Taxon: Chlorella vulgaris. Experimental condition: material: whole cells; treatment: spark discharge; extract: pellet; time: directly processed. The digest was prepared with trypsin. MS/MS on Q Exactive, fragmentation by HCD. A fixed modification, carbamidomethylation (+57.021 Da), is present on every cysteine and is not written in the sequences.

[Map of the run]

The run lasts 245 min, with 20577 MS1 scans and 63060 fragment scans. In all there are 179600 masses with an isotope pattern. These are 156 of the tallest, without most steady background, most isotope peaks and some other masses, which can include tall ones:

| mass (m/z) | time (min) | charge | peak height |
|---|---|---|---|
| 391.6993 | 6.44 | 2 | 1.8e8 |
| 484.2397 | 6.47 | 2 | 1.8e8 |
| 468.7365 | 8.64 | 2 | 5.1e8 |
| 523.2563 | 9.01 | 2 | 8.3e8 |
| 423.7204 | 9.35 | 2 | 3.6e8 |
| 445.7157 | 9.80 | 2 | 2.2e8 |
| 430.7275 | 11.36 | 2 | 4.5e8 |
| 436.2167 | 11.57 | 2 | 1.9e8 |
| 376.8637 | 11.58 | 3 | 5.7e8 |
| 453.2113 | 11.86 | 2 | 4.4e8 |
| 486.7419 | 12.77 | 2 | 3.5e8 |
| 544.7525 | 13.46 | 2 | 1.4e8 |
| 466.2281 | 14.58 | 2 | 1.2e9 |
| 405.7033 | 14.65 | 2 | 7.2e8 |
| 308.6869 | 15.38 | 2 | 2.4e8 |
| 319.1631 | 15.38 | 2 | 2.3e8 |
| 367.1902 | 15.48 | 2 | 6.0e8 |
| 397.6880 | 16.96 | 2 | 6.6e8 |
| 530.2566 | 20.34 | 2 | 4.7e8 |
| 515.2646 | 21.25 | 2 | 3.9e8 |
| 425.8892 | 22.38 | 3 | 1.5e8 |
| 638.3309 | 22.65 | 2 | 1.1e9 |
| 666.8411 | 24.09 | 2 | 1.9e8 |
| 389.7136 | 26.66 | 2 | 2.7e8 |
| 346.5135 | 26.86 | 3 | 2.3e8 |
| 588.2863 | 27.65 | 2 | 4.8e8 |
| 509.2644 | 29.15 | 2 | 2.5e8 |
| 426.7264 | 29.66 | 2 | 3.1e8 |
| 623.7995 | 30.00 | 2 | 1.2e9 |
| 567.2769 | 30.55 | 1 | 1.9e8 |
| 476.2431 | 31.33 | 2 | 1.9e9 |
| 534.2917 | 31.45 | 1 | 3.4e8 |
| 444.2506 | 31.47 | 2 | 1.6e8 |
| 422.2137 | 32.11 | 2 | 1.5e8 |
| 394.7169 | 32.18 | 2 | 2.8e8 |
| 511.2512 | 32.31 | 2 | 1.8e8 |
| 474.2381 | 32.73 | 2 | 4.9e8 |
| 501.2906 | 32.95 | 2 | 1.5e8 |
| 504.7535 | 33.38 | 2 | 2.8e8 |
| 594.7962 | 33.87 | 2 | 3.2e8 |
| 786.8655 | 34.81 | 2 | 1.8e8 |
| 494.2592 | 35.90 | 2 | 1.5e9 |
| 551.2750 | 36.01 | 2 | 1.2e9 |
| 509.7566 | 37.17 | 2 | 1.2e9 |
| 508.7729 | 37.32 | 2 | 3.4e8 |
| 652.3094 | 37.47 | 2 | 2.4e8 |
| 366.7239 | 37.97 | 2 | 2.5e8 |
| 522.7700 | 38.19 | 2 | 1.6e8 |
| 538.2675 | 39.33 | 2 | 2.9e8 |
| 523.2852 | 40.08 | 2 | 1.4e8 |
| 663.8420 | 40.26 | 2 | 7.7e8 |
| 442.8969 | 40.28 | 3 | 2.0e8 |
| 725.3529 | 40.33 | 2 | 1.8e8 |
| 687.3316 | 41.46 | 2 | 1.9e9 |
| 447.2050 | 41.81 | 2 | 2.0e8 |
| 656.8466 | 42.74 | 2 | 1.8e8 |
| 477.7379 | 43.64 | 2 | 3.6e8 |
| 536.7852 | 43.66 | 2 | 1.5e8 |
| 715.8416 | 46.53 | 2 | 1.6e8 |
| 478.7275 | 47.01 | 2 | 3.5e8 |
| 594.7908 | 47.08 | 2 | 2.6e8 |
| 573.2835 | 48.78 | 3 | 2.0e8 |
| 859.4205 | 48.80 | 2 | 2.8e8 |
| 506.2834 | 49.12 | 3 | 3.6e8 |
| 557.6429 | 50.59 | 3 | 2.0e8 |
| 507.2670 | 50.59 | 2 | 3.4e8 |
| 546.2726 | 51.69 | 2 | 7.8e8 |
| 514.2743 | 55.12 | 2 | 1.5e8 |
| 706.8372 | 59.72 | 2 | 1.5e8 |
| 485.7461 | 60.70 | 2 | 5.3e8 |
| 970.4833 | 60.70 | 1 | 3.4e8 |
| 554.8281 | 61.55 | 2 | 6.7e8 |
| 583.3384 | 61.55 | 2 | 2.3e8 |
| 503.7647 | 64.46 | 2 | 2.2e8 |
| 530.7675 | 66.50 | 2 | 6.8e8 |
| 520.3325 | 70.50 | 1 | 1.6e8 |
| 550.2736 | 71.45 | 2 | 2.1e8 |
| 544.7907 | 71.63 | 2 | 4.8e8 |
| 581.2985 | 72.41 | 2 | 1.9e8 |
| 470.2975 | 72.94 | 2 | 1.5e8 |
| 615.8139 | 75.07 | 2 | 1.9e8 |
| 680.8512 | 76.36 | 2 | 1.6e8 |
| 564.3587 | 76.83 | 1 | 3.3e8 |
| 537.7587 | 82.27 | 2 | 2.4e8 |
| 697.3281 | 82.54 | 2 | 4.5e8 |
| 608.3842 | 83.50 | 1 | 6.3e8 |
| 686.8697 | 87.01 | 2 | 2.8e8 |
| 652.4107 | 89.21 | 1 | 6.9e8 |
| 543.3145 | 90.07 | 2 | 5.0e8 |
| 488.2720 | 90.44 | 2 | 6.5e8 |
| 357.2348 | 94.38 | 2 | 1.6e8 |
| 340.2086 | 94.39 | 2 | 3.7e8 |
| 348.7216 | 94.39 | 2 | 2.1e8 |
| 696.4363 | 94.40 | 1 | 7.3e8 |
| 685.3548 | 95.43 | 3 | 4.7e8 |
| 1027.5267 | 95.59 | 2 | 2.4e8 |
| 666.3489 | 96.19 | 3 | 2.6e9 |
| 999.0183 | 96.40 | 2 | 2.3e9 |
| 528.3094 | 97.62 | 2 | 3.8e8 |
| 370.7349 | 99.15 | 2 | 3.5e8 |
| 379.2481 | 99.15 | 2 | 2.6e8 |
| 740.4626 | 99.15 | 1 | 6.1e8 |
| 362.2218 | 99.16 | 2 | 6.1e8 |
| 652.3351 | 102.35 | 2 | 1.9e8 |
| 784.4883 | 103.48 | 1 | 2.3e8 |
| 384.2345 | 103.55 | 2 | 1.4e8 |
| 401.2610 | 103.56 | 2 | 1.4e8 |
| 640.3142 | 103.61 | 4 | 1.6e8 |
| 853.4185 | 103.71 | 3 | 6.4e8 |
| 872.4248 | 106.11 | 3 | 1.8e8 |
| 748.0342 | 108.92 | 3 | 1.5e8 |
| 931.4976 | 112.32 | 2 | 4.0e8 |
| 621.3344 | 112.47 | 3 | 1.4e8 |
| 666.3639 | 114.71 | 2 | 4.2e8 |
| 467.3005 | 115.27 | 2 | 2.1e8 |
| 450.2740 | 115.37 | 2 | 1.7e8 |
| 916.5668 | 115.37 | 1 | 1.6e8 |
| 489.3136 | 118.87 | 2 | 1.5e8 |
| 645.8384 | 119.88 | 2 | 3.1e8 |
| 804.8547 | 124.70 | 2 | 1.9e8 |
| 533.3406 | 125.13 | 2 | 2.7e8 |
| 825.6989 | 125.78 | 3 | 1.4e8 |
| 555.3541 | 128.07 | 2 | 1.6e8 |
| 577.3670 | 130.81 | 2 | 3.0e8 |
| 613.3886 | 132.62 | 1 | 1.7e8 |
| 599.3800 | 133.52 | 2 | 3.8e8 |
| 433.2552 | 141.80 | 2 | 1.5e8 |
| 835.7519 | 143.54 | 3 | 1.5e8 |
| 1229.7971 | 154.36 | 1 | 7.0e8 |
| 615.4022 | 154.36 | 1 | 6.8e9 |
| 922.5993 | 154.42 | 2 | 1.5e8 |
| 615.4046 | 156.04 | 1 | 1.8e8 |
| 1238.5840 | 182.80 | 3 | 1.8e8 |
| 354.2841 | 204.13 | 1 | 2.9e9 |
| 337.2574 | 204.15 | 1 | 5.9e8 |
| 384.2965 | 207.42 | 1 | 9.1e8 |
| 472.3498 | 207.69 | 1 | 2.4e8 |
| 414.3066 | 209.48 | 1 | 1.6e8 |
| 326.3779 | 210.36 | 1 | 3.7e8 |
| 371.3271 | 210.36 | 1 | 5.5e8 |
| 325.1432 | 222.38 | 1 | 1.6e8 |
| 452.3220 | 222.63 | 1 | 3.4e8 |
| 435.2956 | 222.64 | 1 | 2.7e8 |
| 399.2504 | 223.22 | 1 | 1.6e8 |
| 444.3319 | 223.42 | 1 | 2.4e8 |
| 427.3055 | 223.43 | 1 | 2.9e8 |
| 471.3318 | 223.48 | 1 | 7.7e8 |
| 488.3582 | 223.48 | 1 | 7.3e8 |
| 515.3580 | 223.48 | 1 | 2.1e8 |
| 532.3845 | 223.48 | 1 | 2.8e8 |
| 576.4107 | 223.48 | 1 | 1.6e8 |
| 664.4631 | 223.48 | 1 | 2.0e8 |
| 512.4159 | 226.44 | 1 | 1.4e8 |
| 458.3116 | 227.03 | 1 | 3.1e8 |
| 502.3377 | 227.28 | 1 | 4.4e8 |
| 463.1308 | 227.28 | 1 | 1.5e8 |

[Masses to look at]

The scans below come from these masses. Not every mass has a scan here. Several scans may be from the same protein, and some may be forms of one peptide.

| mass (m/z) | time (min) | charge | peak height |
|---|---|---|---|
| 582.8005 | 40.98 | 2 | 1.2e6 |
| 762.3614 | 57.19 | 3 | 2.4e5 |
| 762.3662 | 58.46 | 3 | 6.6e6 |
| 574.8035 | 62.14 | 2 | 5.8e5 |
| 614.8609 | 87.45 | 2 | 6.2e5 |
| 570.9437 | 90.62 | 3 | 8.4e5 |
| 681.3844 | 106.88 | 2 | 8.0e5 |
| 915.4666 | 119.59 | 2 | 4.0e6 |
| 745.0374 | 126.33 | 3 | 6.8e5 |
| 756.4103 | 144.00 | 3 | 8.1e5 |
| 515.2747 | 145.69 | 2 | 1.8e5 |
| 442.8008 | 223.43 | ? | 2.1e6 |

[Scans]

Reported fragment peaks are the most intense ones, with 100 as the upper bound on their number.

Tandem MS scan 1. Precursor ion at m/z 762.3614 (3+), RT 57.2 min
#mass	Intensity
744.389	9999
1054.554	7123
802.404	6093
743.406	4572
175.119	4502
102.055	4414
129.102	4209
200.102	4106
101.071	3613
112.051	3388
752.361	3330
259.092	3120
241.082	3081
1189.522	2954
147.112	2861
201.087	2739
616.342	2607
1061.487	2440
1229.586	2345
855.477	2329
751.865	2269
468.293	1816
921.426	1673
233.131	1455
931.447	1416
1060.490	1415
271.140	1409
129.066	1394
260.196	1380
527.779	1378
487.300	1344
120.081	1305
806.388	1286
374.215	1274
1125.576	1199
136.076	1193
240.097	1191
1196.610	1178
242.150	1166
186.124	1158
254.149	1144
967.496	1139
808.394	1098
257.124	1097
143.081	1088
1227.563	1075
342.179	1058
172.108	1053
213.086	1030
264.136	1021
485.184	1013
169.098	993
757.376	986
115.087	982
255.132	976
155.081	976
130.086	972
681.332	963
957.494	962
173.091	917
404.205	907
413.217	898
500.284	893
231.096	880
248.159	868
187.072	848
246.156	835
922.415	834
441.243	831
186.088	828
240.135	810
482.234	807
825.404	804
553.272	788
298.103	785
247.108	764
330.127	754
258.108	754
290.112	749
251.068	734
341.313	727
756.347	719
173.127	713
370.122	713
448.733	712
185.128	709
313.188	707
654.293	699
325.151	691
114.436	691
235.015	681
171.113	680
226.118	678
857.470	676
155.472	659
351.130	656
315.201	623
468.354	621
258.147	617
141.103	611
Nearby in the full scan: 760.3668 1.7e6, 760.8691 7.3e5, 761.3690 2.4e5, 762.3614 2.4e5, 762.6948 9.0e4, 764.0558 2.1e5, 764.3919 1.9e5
Best hit: QALQQQQAAEEEEGEELQAR
ID confidence: 99%
Source protein: Uncharacterized protein (D9Q98_000496, A0A9D4Z174)
What each peak is: 175.119 = y1, 246.156 = y2, 374.215 = y3, 487.300 = y4, 616.342 = y5, 802.404 = y7, 931.447 = y8, 1060.490 = y9, 1189.522 = y10, 200.102 = b2, 313.188 = b3, 441.243 = b4, 967.496 = b9, 808.394 = b7-NH3, 101.071 = a1, 172.108 = a2, 756.347 = precursor-H2O+++, 271.140 = int QAA, 330.127 = int AEE, 102.055 = immonium E

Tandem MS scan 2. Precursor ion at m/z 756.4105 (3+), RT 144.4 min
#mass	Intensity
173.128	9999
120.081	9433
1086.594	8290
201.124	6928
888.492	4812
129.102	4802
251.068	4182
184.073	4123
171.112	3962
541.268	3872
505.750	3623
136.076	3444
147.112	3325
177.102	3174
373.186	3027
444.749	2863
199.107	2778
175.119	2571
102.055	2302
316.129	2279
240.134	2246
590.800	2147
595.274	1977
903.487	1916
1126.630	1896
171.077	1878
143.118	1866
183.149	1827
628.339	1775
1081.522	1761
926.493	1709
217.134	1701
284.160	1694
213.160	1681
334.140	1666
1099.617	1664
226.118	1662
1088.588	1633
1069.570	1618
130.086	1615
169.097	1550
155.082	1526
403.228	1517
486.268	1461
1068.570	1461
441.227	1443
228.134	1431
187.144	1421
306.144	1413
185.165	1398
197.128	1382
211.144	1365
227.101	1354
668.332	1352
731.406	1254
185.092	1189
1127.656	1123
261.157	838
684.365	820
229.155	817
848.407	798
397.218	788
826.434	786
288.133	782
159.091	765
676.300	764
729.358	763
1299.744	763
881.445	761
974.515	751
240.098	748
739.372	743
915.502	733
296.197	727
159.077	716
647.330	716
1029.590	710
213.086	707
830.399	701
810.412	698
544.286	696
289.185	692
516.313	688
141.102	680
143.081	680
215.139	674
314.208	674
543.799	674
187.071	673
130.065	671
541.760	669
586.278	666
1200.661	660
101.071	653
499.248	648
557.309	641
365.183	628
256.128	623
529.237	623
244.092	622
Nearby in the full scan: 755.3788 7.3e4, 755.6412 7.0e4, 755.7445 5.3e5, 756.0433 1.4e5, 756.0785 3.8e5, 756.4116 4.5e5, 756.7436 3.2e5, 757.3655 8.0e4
Best hit: APQQTAAAAAEAVLAATTAAAGAAAK
ID confidence: 90%
Source protein: CBM20 domain-containing protein (D9Q98_004641, A0A9D4TQE2)
What each peak is: 147.112 = y1, 289.185 = y3, 731.406 = y9, 903.487 = y11, 974.515 = y12, 169.097 = b2, 668.332 = b7, 739.372 = b8, 810.412 = b9, 881.445 = b10, 1081.522 = b12, 129.102 = y1-H2O, 130.086 = y1-NH3, 201.124 = y2-NH3, 141.102 = a2, 101.071 = immonium Q, 102.055 = immonium E

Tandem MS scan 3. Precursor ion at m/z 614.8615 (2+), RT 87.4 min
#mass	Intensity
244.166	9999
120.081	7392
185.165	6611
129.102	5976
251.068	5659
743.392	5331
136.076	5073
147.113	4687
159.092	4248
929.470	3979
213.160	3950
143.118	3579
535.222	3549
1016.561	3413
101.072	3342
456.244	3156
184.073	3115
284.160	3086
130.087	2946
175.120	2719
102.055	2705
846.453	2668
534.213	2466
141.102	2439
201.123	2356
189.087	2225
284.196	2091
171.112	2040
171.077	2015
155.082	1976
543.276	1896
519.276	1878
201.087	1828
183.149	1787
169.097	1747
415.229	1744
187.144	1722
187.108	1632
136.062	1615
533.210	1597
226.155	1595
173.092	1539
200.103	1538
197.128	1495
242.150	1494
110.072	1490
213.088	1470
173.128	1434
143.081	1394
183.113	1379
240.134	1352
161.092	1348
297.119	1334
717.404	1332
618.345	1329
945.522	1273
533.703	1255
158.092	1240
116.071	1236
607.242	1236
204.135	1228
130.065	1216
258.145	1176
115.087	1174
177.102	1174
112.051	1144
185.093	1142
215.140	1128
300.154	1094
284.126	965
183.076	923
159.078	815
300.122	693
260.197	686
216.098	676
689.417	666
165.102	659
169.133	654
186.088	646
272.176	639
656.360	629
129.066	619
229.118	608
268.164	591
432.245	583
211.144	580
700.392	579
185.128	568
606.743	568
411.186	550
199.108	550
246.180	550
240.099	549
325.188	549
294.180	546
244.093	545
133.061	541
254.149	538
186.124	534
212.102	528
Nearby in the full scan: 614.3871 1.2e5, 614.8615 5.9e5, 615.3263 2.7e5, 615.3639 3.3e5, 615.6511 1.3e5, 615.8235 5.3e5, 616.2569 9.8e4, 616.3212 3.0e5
Best hit: IVAVEVVSGLDK
ID confidence: 99%
Source protein: PPIase cyclophilin-type domain-containing protein (D9Q98_005937, A0A9D4TX59)
What each peak is: 147.113 = y1, 432.245 = y4, 519.276 = y5, 618.345 = y6, 846.453 = y8, 945.522 = y9, 1016.561 = y10, 213.160 = b2, 284.196 = b3, 129.102 = y1-H2O, 130.087 = y1-NH3, 700.392 = y7-NH3, 185.165 = a2, 102.055 = immonium E

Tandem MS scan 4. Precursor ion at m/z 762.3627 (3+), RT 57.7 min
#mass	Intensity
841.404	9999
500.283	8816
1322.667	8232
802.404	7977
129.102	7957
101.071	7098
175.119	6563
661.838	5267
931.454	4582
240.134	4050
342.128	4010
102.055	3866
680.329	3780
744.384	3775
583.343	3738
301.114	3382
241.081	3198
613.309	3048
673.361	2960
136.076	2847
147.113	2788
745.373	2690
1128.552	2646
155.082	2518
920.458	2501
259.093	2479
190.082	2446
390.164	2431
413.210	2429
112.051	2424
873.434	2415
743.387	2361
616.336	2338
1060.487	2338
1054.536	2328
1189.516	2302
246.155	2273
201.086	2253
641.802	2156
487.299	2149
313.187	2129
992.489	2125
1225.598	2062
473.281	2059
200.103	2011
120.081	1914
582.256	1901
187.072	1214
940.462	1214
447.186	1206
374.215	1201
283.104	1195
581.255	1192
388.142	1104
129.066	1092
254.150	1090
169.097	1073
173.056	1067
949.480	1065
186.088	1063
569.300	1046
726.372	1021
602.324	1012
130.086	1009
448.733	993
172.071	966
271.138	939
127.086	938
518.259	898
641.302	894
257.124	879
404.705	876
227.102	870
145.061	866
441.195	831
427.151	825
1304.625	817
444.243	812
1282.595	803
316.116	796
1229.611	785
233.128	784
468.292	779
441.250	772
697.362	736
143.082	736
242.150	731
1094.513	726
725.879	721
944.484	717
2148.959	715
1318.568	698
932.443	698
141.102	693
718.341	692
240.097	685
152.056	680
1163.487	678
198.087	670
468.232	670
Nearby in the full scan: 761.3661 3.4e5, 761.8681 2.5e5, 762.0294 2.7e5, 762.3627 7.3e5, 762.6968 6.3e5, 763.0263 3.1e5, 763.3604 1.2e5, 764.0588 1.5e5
The same precursor as scan 1. Shared peaks include that scan's y2, y3, y4, y5, y7, y8, y9 and y10.
Best hit: QALQQQQAAEEEEGEELQAR
ID confidence: 99%
Source protein: Uncharacterized protein (D9Q98_000496, A0A9D4Z174)
What each peak is: 175.119 = y1, 246.155 = y2, 374.215 = y3, 487.299 = y4, 616.336 = y5, 745.373 = y6, 802.404 = y7, 931.454 = y8, 1060.487 = y9, 1189.516 = y10, 1318.568 = y11, 200.103 = b2, 313.187 = b3, 441.250 = b4, 569.300 = b5, 697.362 = b6, 1225.598 = b11, 680.329 = b6-NH3, 949.480 = b9-H2O, 101.071 = a1, 271.138 = int QAA, 316.116 = int EEG, 102.055 = immonium E

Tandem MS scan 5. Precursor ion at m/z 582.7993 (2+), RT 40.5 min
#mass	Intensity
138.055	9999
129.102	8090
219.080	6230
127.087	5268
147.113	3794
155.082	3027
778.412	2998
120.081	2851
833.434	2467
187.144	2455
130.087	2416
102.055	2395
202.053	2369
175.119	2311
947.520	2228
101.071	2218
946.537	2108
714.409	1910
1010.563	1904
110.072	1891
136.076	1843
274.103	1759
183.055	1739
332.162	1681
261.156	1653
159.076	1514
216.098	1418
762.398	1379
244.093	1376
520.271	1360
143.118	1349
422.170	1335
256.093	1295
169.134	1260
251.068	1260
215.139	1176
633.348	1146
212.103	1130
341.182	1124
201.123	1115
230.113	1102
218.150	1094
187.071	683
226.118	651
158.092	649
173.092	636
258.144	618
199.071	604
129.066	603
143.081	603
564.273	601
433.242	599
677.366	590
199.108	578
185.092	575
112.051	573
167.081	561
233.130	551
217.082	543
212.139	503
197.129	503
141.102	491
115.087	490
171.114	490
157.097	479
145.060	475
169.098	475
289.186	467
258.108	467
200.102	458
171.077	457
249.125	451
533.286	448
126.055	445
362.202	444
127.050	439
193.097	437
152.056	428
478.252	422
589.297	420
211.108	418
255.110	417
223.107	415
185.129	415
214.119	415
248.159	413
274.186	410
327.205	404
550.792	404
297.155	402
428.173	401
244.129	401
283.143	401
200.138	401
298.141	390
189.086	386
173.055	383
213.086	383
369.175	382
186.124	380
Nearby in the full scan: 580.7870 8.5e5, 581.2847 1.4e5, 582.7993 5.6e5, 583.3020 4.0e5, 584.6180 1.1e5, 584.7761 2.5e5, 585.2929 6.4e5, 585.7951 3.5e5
Best hit: GDTITLM[Oxidation]QAAK
ID confidence: 90%
Source protein: Small nuclear ribonucleoprotein E (D9Q98_004345, A0A9D4YXU4)
What each peak is: 147.113 = y1, 218.150 = y2, 289.186 = y3, 677.366 = y6, 778.412 = y7, 173.055 = b2, 274.103 = b3, 129.102 = y1-H2O, 130.087 = y1-NH3, 200.138 = y2-H2O, 201.123 = y2-NH3, 714.409 = y7-CH4SO, 256.093 = b3-H2O, 369.175 = b4-H2O, 145.060 = a2, 101.071 = immonium Q

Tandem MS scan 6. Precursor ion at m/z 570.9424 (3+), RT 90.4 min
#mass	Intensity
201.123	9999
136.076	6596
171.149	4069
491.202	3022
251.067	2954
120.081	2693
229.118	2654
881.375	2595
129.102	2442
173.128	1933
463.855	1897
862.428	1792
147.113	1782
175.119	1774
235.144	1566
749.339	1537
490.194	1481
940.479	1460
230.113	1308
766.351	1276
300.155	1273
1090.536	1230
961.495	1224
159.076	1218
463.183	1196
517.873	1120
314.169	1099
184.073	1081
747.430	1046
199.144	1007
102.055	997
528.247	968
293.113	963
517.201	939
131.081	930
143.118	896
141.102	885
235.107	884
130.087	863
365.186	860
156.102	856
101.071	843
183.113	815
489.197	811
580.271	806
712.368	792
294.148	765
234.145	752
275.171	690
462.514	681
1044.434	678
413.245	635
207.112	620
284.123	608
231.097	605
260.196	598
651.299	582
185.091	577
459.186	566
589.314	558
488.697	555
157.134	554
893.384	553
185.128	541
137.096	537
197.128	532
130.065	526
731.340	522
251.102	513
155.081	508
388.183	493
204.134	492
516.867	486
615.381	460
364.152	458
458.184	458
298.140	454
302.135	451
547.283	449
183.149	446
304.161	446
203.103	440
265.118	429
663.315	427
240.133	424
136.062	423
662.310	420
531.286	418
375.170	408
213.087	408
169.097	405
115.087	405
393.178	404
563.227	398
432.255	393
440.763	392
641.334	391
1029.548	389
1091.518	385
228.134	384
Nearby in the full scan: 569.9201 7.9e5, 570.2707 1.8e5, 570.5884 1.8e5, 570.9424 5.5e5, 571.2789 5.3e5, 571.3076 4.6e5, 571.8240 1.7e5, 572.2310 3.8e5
Best hit: DISAAYEVLSDDEKR
ID confidence: 99%
Source protein: Uncharacterized protein (D9Q98_002530, A0A9D4YZ69)
What each peak is: 175.119 = y1, 432.255 = y3, 547.283 = y4, 662.310 = y5, 749.339 = y6, 375.170 = y6++, 862.428 = y7, 961.495 = y8, 1090.536 = y9, 229.118 = b2, 298.140 = b3-H2O, 201.123 = a2, 230.113 = int SAA, 364.152 = int AYE, 393.178 = int SAAY, 102.055 = immonium E, 136.076 = immonium Y
Likely also present: VVDLAIYMSK/2 at m/z 569.81, with 147.113 = y1, 199.144 = b2, 234.145 = y2, 314.169 = b3, 365.186 = y3, 528.247 = y4, 641.334 = y5, 712.368 = y6, 940.479 = y8

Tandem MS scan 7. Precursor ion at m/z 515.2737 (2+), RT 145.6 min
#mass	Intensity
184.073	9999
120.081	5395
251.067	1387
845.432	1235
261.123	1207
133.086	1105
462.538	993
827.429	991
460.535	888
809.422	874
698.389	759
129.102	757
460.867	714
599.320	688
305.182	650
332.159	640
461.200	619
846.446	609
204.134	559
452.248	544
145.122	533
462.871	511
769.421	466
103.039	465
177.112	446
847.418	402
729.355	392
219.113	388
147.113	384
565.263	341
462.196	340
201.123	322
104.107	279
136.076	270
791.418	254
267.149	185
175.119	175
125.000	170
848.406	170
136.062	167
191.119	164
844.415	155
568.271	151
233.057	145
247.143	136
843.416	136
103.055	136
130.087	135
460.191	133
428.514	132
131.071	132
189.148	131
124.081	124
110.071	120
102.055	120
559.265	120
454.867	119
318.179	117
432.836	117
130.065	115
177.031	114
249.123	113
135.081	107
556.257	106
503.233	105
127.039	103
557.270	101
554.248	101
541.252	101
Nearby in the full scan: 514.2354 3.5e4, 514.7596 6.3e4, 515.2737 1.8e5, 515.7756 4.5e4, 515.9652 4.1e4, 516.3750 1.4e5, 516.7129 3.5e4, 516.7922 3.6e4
Best hit: [Acetyl]-AFAVFFTGK
ID confidence: 99%
Source protein: Hikeshi-like domain-containing protein (D9Q98_007609, A0A9D4YW16)
What each peak is: 147.113 = y1, 204.134 = y2, 305.182 = y3, 452.248 = y4, 599.320 = y5, 698.389 = y6, 769.421 = y7, 261.123 = b2, 332.159 = b3, 129.102 = y1-H2O, 130.087 = y1-NH3, 318.179 = int FAV, 120.081 = immonium F

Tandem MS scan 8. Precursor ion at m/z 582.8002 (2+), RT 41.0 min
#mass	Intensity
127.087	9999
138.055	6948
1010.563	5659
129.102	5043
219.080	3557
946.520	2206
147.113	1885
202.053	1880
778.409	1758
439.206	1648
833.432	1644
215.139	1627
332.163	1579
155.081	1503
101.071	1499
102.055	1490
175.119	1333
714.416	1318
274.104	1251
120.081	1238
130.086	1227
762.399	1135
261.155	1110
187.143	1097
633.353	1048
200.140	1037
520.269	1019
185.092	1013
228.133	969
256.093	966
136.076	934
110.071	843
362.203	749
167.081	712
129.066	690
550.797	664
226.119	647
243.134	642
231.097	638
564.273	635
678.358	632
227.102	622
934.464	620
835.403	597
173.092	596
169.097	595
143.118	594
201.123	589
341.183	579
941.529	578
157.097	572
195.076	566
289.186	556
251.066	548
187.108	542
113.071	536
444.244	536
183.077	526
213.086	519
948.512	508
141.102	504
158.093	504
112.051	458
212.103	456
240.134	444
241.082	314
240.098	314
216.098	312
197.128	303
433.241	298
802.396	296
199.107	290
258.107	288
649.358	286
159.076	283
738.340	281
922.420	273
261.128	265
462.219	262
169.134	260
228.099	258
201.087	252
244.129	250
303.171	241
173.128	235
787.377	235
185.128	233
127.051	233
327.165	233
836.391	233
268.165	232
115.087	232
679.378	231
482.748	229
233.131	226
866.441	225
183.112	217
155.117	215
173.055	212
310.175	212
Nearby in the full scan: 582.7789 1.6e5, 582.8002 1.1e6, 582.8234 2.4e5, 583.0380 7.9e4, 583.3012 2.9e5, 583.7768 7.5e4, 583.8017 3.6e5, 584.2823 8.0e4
Same precursor as scan 5. Shared peaks include that scan's b2, b3, y1, y3 and y7.
Best hit: GDTITLM[Oxidation]QAAK
ID confidence: 90%
Source protein: Small nuclear ribonucleoprotein E (D9Q98_004345, A0A9D4YXU4)
What each peak is: 147.113 = y1, 289.186 = y3, 564.273 = y5, 778.409 = y7, 173.055 = b2, 274.104 = b3, 129.102 = y1-H2O, 130.086 = y1-NH3, 200.140 = y2-H2O, 201.123 = y2-NH3, 714.416 = y7-CH4SO, 256.093 = b3-H2O, 550.797 = precursor-CH4SO++, 101.071 = immonium Q

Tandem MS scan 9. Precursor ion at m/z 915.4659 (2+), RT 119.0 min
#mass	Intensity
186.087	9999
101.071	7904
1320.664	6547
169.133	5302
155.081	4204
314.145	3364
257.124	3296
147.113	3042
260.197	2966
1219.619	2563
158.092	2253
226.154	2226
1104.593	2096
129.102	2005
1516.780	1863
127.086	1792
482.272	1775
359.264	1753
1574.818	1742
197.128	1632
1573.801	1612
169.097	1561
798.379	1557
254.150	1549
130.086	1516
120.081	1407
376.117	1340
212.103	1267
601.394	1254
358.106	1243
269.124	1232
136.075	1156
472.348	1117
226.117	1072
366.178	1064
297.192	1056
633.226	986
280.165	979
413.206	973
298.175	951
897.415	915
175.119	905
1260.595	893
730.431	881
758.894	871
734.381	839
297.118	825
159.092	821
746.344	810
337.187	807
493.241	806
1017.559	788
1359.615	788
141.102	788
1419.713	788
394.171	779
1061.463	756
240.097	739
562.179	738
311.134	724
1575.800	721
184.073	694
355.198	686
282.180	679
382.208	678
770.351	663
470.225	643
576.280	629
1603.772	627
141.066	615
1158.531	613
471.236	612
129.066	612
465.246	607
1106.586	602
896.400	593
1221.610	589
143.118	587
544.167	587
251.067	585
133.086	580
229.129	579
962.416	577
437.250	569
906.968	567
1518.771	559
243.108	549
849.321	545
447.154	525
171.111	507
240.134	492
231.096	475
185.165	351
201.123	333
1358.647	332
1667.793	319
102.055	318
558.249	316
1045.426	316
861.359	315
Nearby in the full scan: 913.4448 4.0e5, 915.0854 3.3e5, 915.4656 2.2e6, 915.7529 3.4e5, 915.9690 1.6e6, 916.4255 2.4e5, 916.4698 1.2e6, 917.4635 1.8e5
Best hit: AAGGGPVTDSTWEELVLK
ID confidence: 75%
What each peak is: 147.113 = y1, 260.197 = y2, 359.264 = y3, 472.348 = y4, 601.394 = y5, 730.431 = y6, 1017.559 = y8, 1104.593 = y9, 1219.619 = y10, 1320.664 = y11, 1419.713 = y12, 1516.780 = y13, 758.894 = y13++, 1573.801 = y14, 257.124 = b4, 314.145 = b5, 129.102 = y1-H2O, 130.086 = y1-NH3, 896.400 = b11-H2O, 229.129 = a4, 186.087 = int AGG, 212.103 = int GGP, 243.108 = int AGGG, 254.150 = int GPV, 269.124 = int GGGP, 280.165 = int PVT-H2O, 298.175 = int PVT, 355.198 = int GPVT, 102.055 = immonium E, 159.092 = immonium W, 1574.818 = y14 13C

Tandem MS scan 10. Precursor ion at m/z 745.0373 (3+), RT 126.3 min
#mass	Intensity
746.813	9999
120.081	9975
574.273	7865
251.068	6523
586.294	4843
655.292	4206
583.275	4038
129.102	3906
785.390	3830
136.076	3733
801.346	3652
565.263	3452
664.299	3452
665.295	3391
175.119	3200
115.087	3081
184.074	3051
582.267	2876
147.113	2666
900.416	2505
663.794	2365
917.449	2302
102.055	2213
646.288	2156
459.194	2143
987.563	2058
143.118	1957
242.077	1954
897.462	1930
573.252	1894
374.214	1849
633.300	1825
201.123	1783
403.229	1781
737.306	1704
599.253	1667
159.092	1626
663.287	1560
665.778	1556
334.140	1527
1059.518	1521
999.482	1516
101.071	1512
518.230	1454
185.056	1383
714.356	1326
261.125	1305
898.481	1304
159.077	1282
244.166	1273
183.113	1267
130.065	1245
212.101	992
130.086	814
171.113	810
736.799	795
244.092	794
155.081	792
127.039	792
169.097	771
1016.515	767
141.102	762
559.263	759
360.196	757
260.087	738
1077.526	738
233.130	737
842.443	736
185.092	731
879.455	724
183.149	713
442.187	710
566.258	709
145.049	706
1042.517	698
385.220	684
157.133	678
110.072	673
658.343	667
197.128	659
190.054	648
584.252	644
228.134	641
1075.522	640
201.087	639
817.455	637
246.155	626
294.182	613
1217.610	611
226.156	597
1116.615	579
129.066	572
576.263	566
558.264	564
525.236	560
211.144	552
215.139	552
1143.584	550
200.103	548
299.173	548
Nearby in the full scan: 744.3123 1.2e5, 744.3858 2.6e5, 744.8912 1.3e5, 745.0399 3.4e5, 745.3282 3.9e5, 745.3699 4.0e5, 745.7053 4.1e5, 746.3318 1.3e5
Best hit: M[Oxidation]LVPM[Oxidation]VDVVFADVAQPDQAR
ID confidence: 98%
Source protein: rRNA 2'-O-methyltransferase fibrillarin (D9Q98_000845, A0A9D4Z210)
What each peak is: 175.119 = y1, 246.155 = y2, 374.214 = y3, 586.294 = y5, 714.356 = y6, 785.390 = y7, 999.482 = y9, 261.125 = b2, 360.196 = b3, 917.449 = b8, 1016.515 = b9, 197.128 = b2-CH4SO, 233.130 = a2, 101.071 = immonium Q, 120.081 = immonium F

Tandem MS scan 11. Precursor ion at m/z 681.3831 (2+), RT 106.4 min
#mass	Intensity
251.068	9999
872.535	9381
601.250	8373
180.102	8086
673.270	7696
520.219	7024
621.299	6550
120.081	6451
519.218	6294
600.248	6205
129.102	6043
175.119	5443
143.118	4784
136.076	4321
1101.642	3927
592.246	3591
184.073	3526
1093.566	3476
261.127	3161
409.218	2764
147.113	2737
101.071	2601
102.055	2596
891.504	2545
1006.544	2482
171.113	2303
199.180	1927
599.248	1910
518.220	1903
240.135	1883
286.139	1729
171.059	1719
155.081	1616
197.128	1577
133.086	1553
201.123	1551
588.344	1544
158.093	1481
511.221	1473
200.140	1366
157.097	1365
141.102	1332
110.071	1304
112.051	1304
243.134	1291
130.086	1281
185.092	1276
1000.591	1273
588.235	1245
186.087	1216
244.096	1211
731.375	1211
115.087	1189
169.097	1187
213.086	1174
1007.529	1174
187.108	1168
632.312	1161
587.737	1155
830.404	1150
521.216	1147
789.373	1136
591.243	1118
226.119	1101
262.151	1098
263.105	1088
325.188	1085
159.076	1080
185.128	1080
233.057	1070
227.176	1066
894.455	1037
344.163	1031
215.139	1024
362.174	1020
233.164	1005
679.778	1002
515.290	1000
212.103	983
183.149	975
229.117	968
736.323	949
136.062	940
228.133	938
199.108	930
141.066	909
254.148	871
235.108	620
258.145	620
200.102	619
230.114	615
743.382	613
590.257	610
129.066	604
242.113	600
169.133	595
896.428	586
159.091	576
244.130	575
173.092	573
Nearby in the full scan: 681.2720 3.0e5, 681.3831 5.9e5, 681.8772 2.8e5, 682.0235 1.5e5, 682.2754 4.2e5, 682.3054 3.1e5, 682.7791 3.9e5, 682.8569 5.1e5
Best hit: IM[Oxidation]TQPINLIFR
ID confidence: 55%
Source protein: Small nuclear ribonucleoprotein E (D9Q98_004345, A0A9D4YXU4), if the peptide is right
What each peak is: 175.119 = y1, 872.535 = y7, 1000.591 = y8, 1101.642 = y9, 261.127 = b2, 362.174 = b3, 158.093 = y1-NH3, 197.128 = b2-CH4SO, 344.163 = b3-H2O, 101.071 = immonium Q, 120.081 = immonium F

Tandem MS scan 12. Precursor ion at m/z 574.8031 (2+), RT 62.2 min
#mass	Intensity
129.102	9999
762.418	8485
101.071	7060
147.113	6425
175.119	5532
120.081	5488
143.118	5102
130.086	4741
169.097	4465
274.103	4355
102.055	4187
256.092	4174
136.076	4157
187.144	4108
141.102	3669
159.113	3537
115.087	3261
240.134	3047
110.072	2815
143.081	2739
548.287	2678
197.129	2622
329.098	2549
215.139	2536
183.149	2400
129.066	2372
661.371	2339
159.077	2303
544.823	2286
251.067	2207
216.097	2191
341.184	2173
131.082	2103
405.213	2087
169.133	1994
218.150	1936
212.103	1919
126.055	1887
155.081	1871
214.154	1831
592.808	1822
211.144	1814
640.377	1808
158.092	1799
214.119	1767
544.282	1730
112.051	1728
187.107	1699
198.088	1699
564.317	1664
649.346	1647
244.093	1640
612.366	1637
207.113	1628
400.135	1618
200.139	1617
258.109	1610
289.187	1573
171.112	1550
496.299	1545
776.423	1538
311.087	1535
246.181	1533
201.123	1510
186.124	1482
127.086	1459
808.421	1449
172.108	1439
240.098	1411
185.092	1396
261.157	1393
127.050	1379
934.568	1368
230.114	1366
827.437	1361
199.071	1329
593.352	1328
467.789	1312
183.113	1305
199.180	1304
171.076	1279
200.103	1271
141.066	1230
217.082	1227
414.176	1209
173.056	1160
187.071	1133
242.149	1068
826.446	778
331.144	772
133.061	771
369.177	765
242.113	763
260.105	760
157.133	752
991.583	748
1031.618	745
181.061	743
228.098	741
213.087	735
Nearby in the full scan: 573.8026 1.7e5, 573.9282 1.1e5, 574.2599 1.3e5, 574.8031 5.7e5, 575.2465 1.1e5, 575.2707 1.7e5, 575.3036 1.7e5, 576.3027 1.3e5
Relative to scan 5, the neutral mass is about 15.99 Da lighter. Shared peaks include that scan's b2, b3, y1, y2 and y3. Moved by the same mass: that scan's y6 to 661.371, y7 to 762.418.
Best hit: GDTITLMQAAK
ID confidence: 99%
Source protein: Small nuclear ribonucleoprotein E (D9Q98_004345, A0A9D4YXU4)
What each peak is: 147.113 = y1, 218.150 = y2, 289.187 = y3, 548.287 = y5, 661.371 = y6, 762.418 = y7, 173.056 = b2, 274.103 = b3, 129.102 = y1-H2O, 130.086 = y1-NH3, 200.139 = y2-H2O, 201.123 = y2-NH3, 256.092 = b3-H2O, 369.177 = b4-H2O, 101.071 = immonium Q

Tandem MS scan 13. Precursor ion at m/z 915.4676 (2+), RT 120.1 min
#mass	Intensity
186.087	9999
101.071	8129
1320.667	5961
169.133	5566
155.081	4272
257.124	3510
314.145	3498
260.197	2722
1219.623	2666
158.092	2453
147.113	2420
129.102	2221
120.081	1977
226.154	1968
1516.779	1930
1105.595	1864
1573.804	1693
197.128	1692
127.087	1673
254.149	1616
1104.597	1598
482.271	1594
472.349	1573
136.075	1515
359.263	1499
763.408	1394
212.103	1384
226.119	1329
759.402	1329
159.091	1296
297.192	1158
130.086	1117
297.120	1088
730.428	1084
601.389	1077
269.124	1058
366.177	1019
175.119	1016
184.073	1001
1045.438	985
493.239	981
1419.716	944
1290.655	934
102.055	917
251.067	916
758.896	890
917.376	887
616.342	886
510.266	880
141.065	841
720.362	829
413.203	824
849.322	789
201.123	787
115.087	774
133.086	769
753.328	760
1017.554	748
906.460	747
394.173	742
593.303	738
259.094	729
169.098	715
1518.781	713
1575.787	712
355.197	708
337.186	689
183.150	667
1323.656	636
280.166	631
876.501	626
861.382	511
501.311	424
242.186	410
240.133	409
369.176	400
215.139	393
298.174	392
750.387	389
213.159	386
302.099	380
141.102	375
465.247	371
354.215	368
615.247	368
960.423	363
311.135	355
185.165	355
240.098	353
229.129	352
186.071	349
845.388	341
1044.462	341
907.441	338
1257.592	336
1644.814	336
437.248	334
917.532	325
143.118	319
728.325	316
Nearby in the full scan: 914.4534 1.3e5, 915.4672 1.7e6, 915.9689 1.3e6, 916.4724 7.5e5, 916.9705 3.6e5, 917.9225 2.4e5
Best hit: AAGGGPVTDSTWEELVLK
ID confidence: 75%
What each peak is: 147.113 = y1, 260.197 = y2, 359.263 = y3, 472.349 = y4, 601.389 = y5, 730.428 = y6, 1017.554 = y8, 1104.597 = y9, 1219.623 = y10, 1320.667 = y11, 1419.716 = y12, 1516.779 = y13, 758.896 = y13++, 1573.804 = y14, 257.124 = b4, 314.145 = b5, 510.266 = b7, 129.102 = y1-H2O, 130.086 = y1-NH3, 242.186 = y2-H2O, 750.387 = y13-NH3++, 593.303 = b8-H2O, 115.087 = a2, 229.129 = a4, 482.271 = a7, 906.460 = precursor-H2O++, 186.087 = int AGG, 212.103 = int GGP, 254.149 = int GPV, 269.124 = int GGGP, 280.166 = int PVT-H2O, 298.174 = int PVT, 355.197 = int GPVT, 413.203 = int PVTD, 102.055 = immonium E, 159.091 = immonium W, 759.402 = y13++ 13C, 1105.595 = y9 13C

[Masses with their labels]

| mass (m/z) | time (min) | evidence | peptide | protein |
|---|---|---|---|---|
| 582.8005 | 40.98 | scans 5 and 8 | GDTITLM[Oxidation]QAAK | Small nuclear ribonucleoprotein E (A0A9D4YXU4) |
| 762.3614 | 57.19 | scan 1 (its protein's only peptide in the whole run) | QALQQQQAAEEEEGEELQAR | Uncharacterized protein (A0A9D4Z174) (rests on one peptide) |
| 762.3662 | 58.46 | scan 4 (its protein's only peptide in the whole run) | QALQQQQAAEEEEGEELQAR | Uncharacterized protein (A0A9D4Z174) (rests on one peptide) |
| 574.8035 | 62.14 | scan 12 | GDTITLMQAAK | Small nuclear ribonucleoprotein E (A0A9D4YXU4) |
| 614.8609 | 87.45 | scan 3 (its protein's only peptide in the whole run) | IVAVEVVSGLDK | PPIase cyclophilin-type domain-containing protein (A0A9D4TX59) (rests on one peptide) |
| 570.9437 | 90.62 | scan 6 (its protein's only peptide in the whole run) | DISAAYEVLSDDEKR | Uncharacterized protein (A0A9D4YZ69) (rests on one peptide) |
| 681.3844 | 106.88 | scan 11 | IM[Oxidation]TQPINLIFR (uncertain) | Small nuclear ribonucleoprotein E (A0A9D4YXU4), if the peptide is right |
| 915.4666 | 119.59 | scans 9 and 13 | AAGGGPVTDSTWEELVLK (uncertain) | - |
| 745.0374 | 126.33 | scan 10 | M[Oxidation]LVPM[Oxidation]VDVVFADVAQPDQAR | rRNA 2'-O-methyltransferase fibrillarin (A0A9D4Z210) |
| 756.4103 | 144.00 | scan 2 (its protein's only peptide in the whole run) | APQQTAAAAAEAVLAATTAAAGAAAK | CBM20 domain-containing protein (A0A9D4TQE2) (rests on one peptide) |
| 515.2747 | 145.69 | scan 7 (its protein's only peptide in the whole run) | [Acetyl]-AFAVFFTGK | Hikeshi-like domain-containing protein (A0A9D4YW16) (rests on one peptide) |
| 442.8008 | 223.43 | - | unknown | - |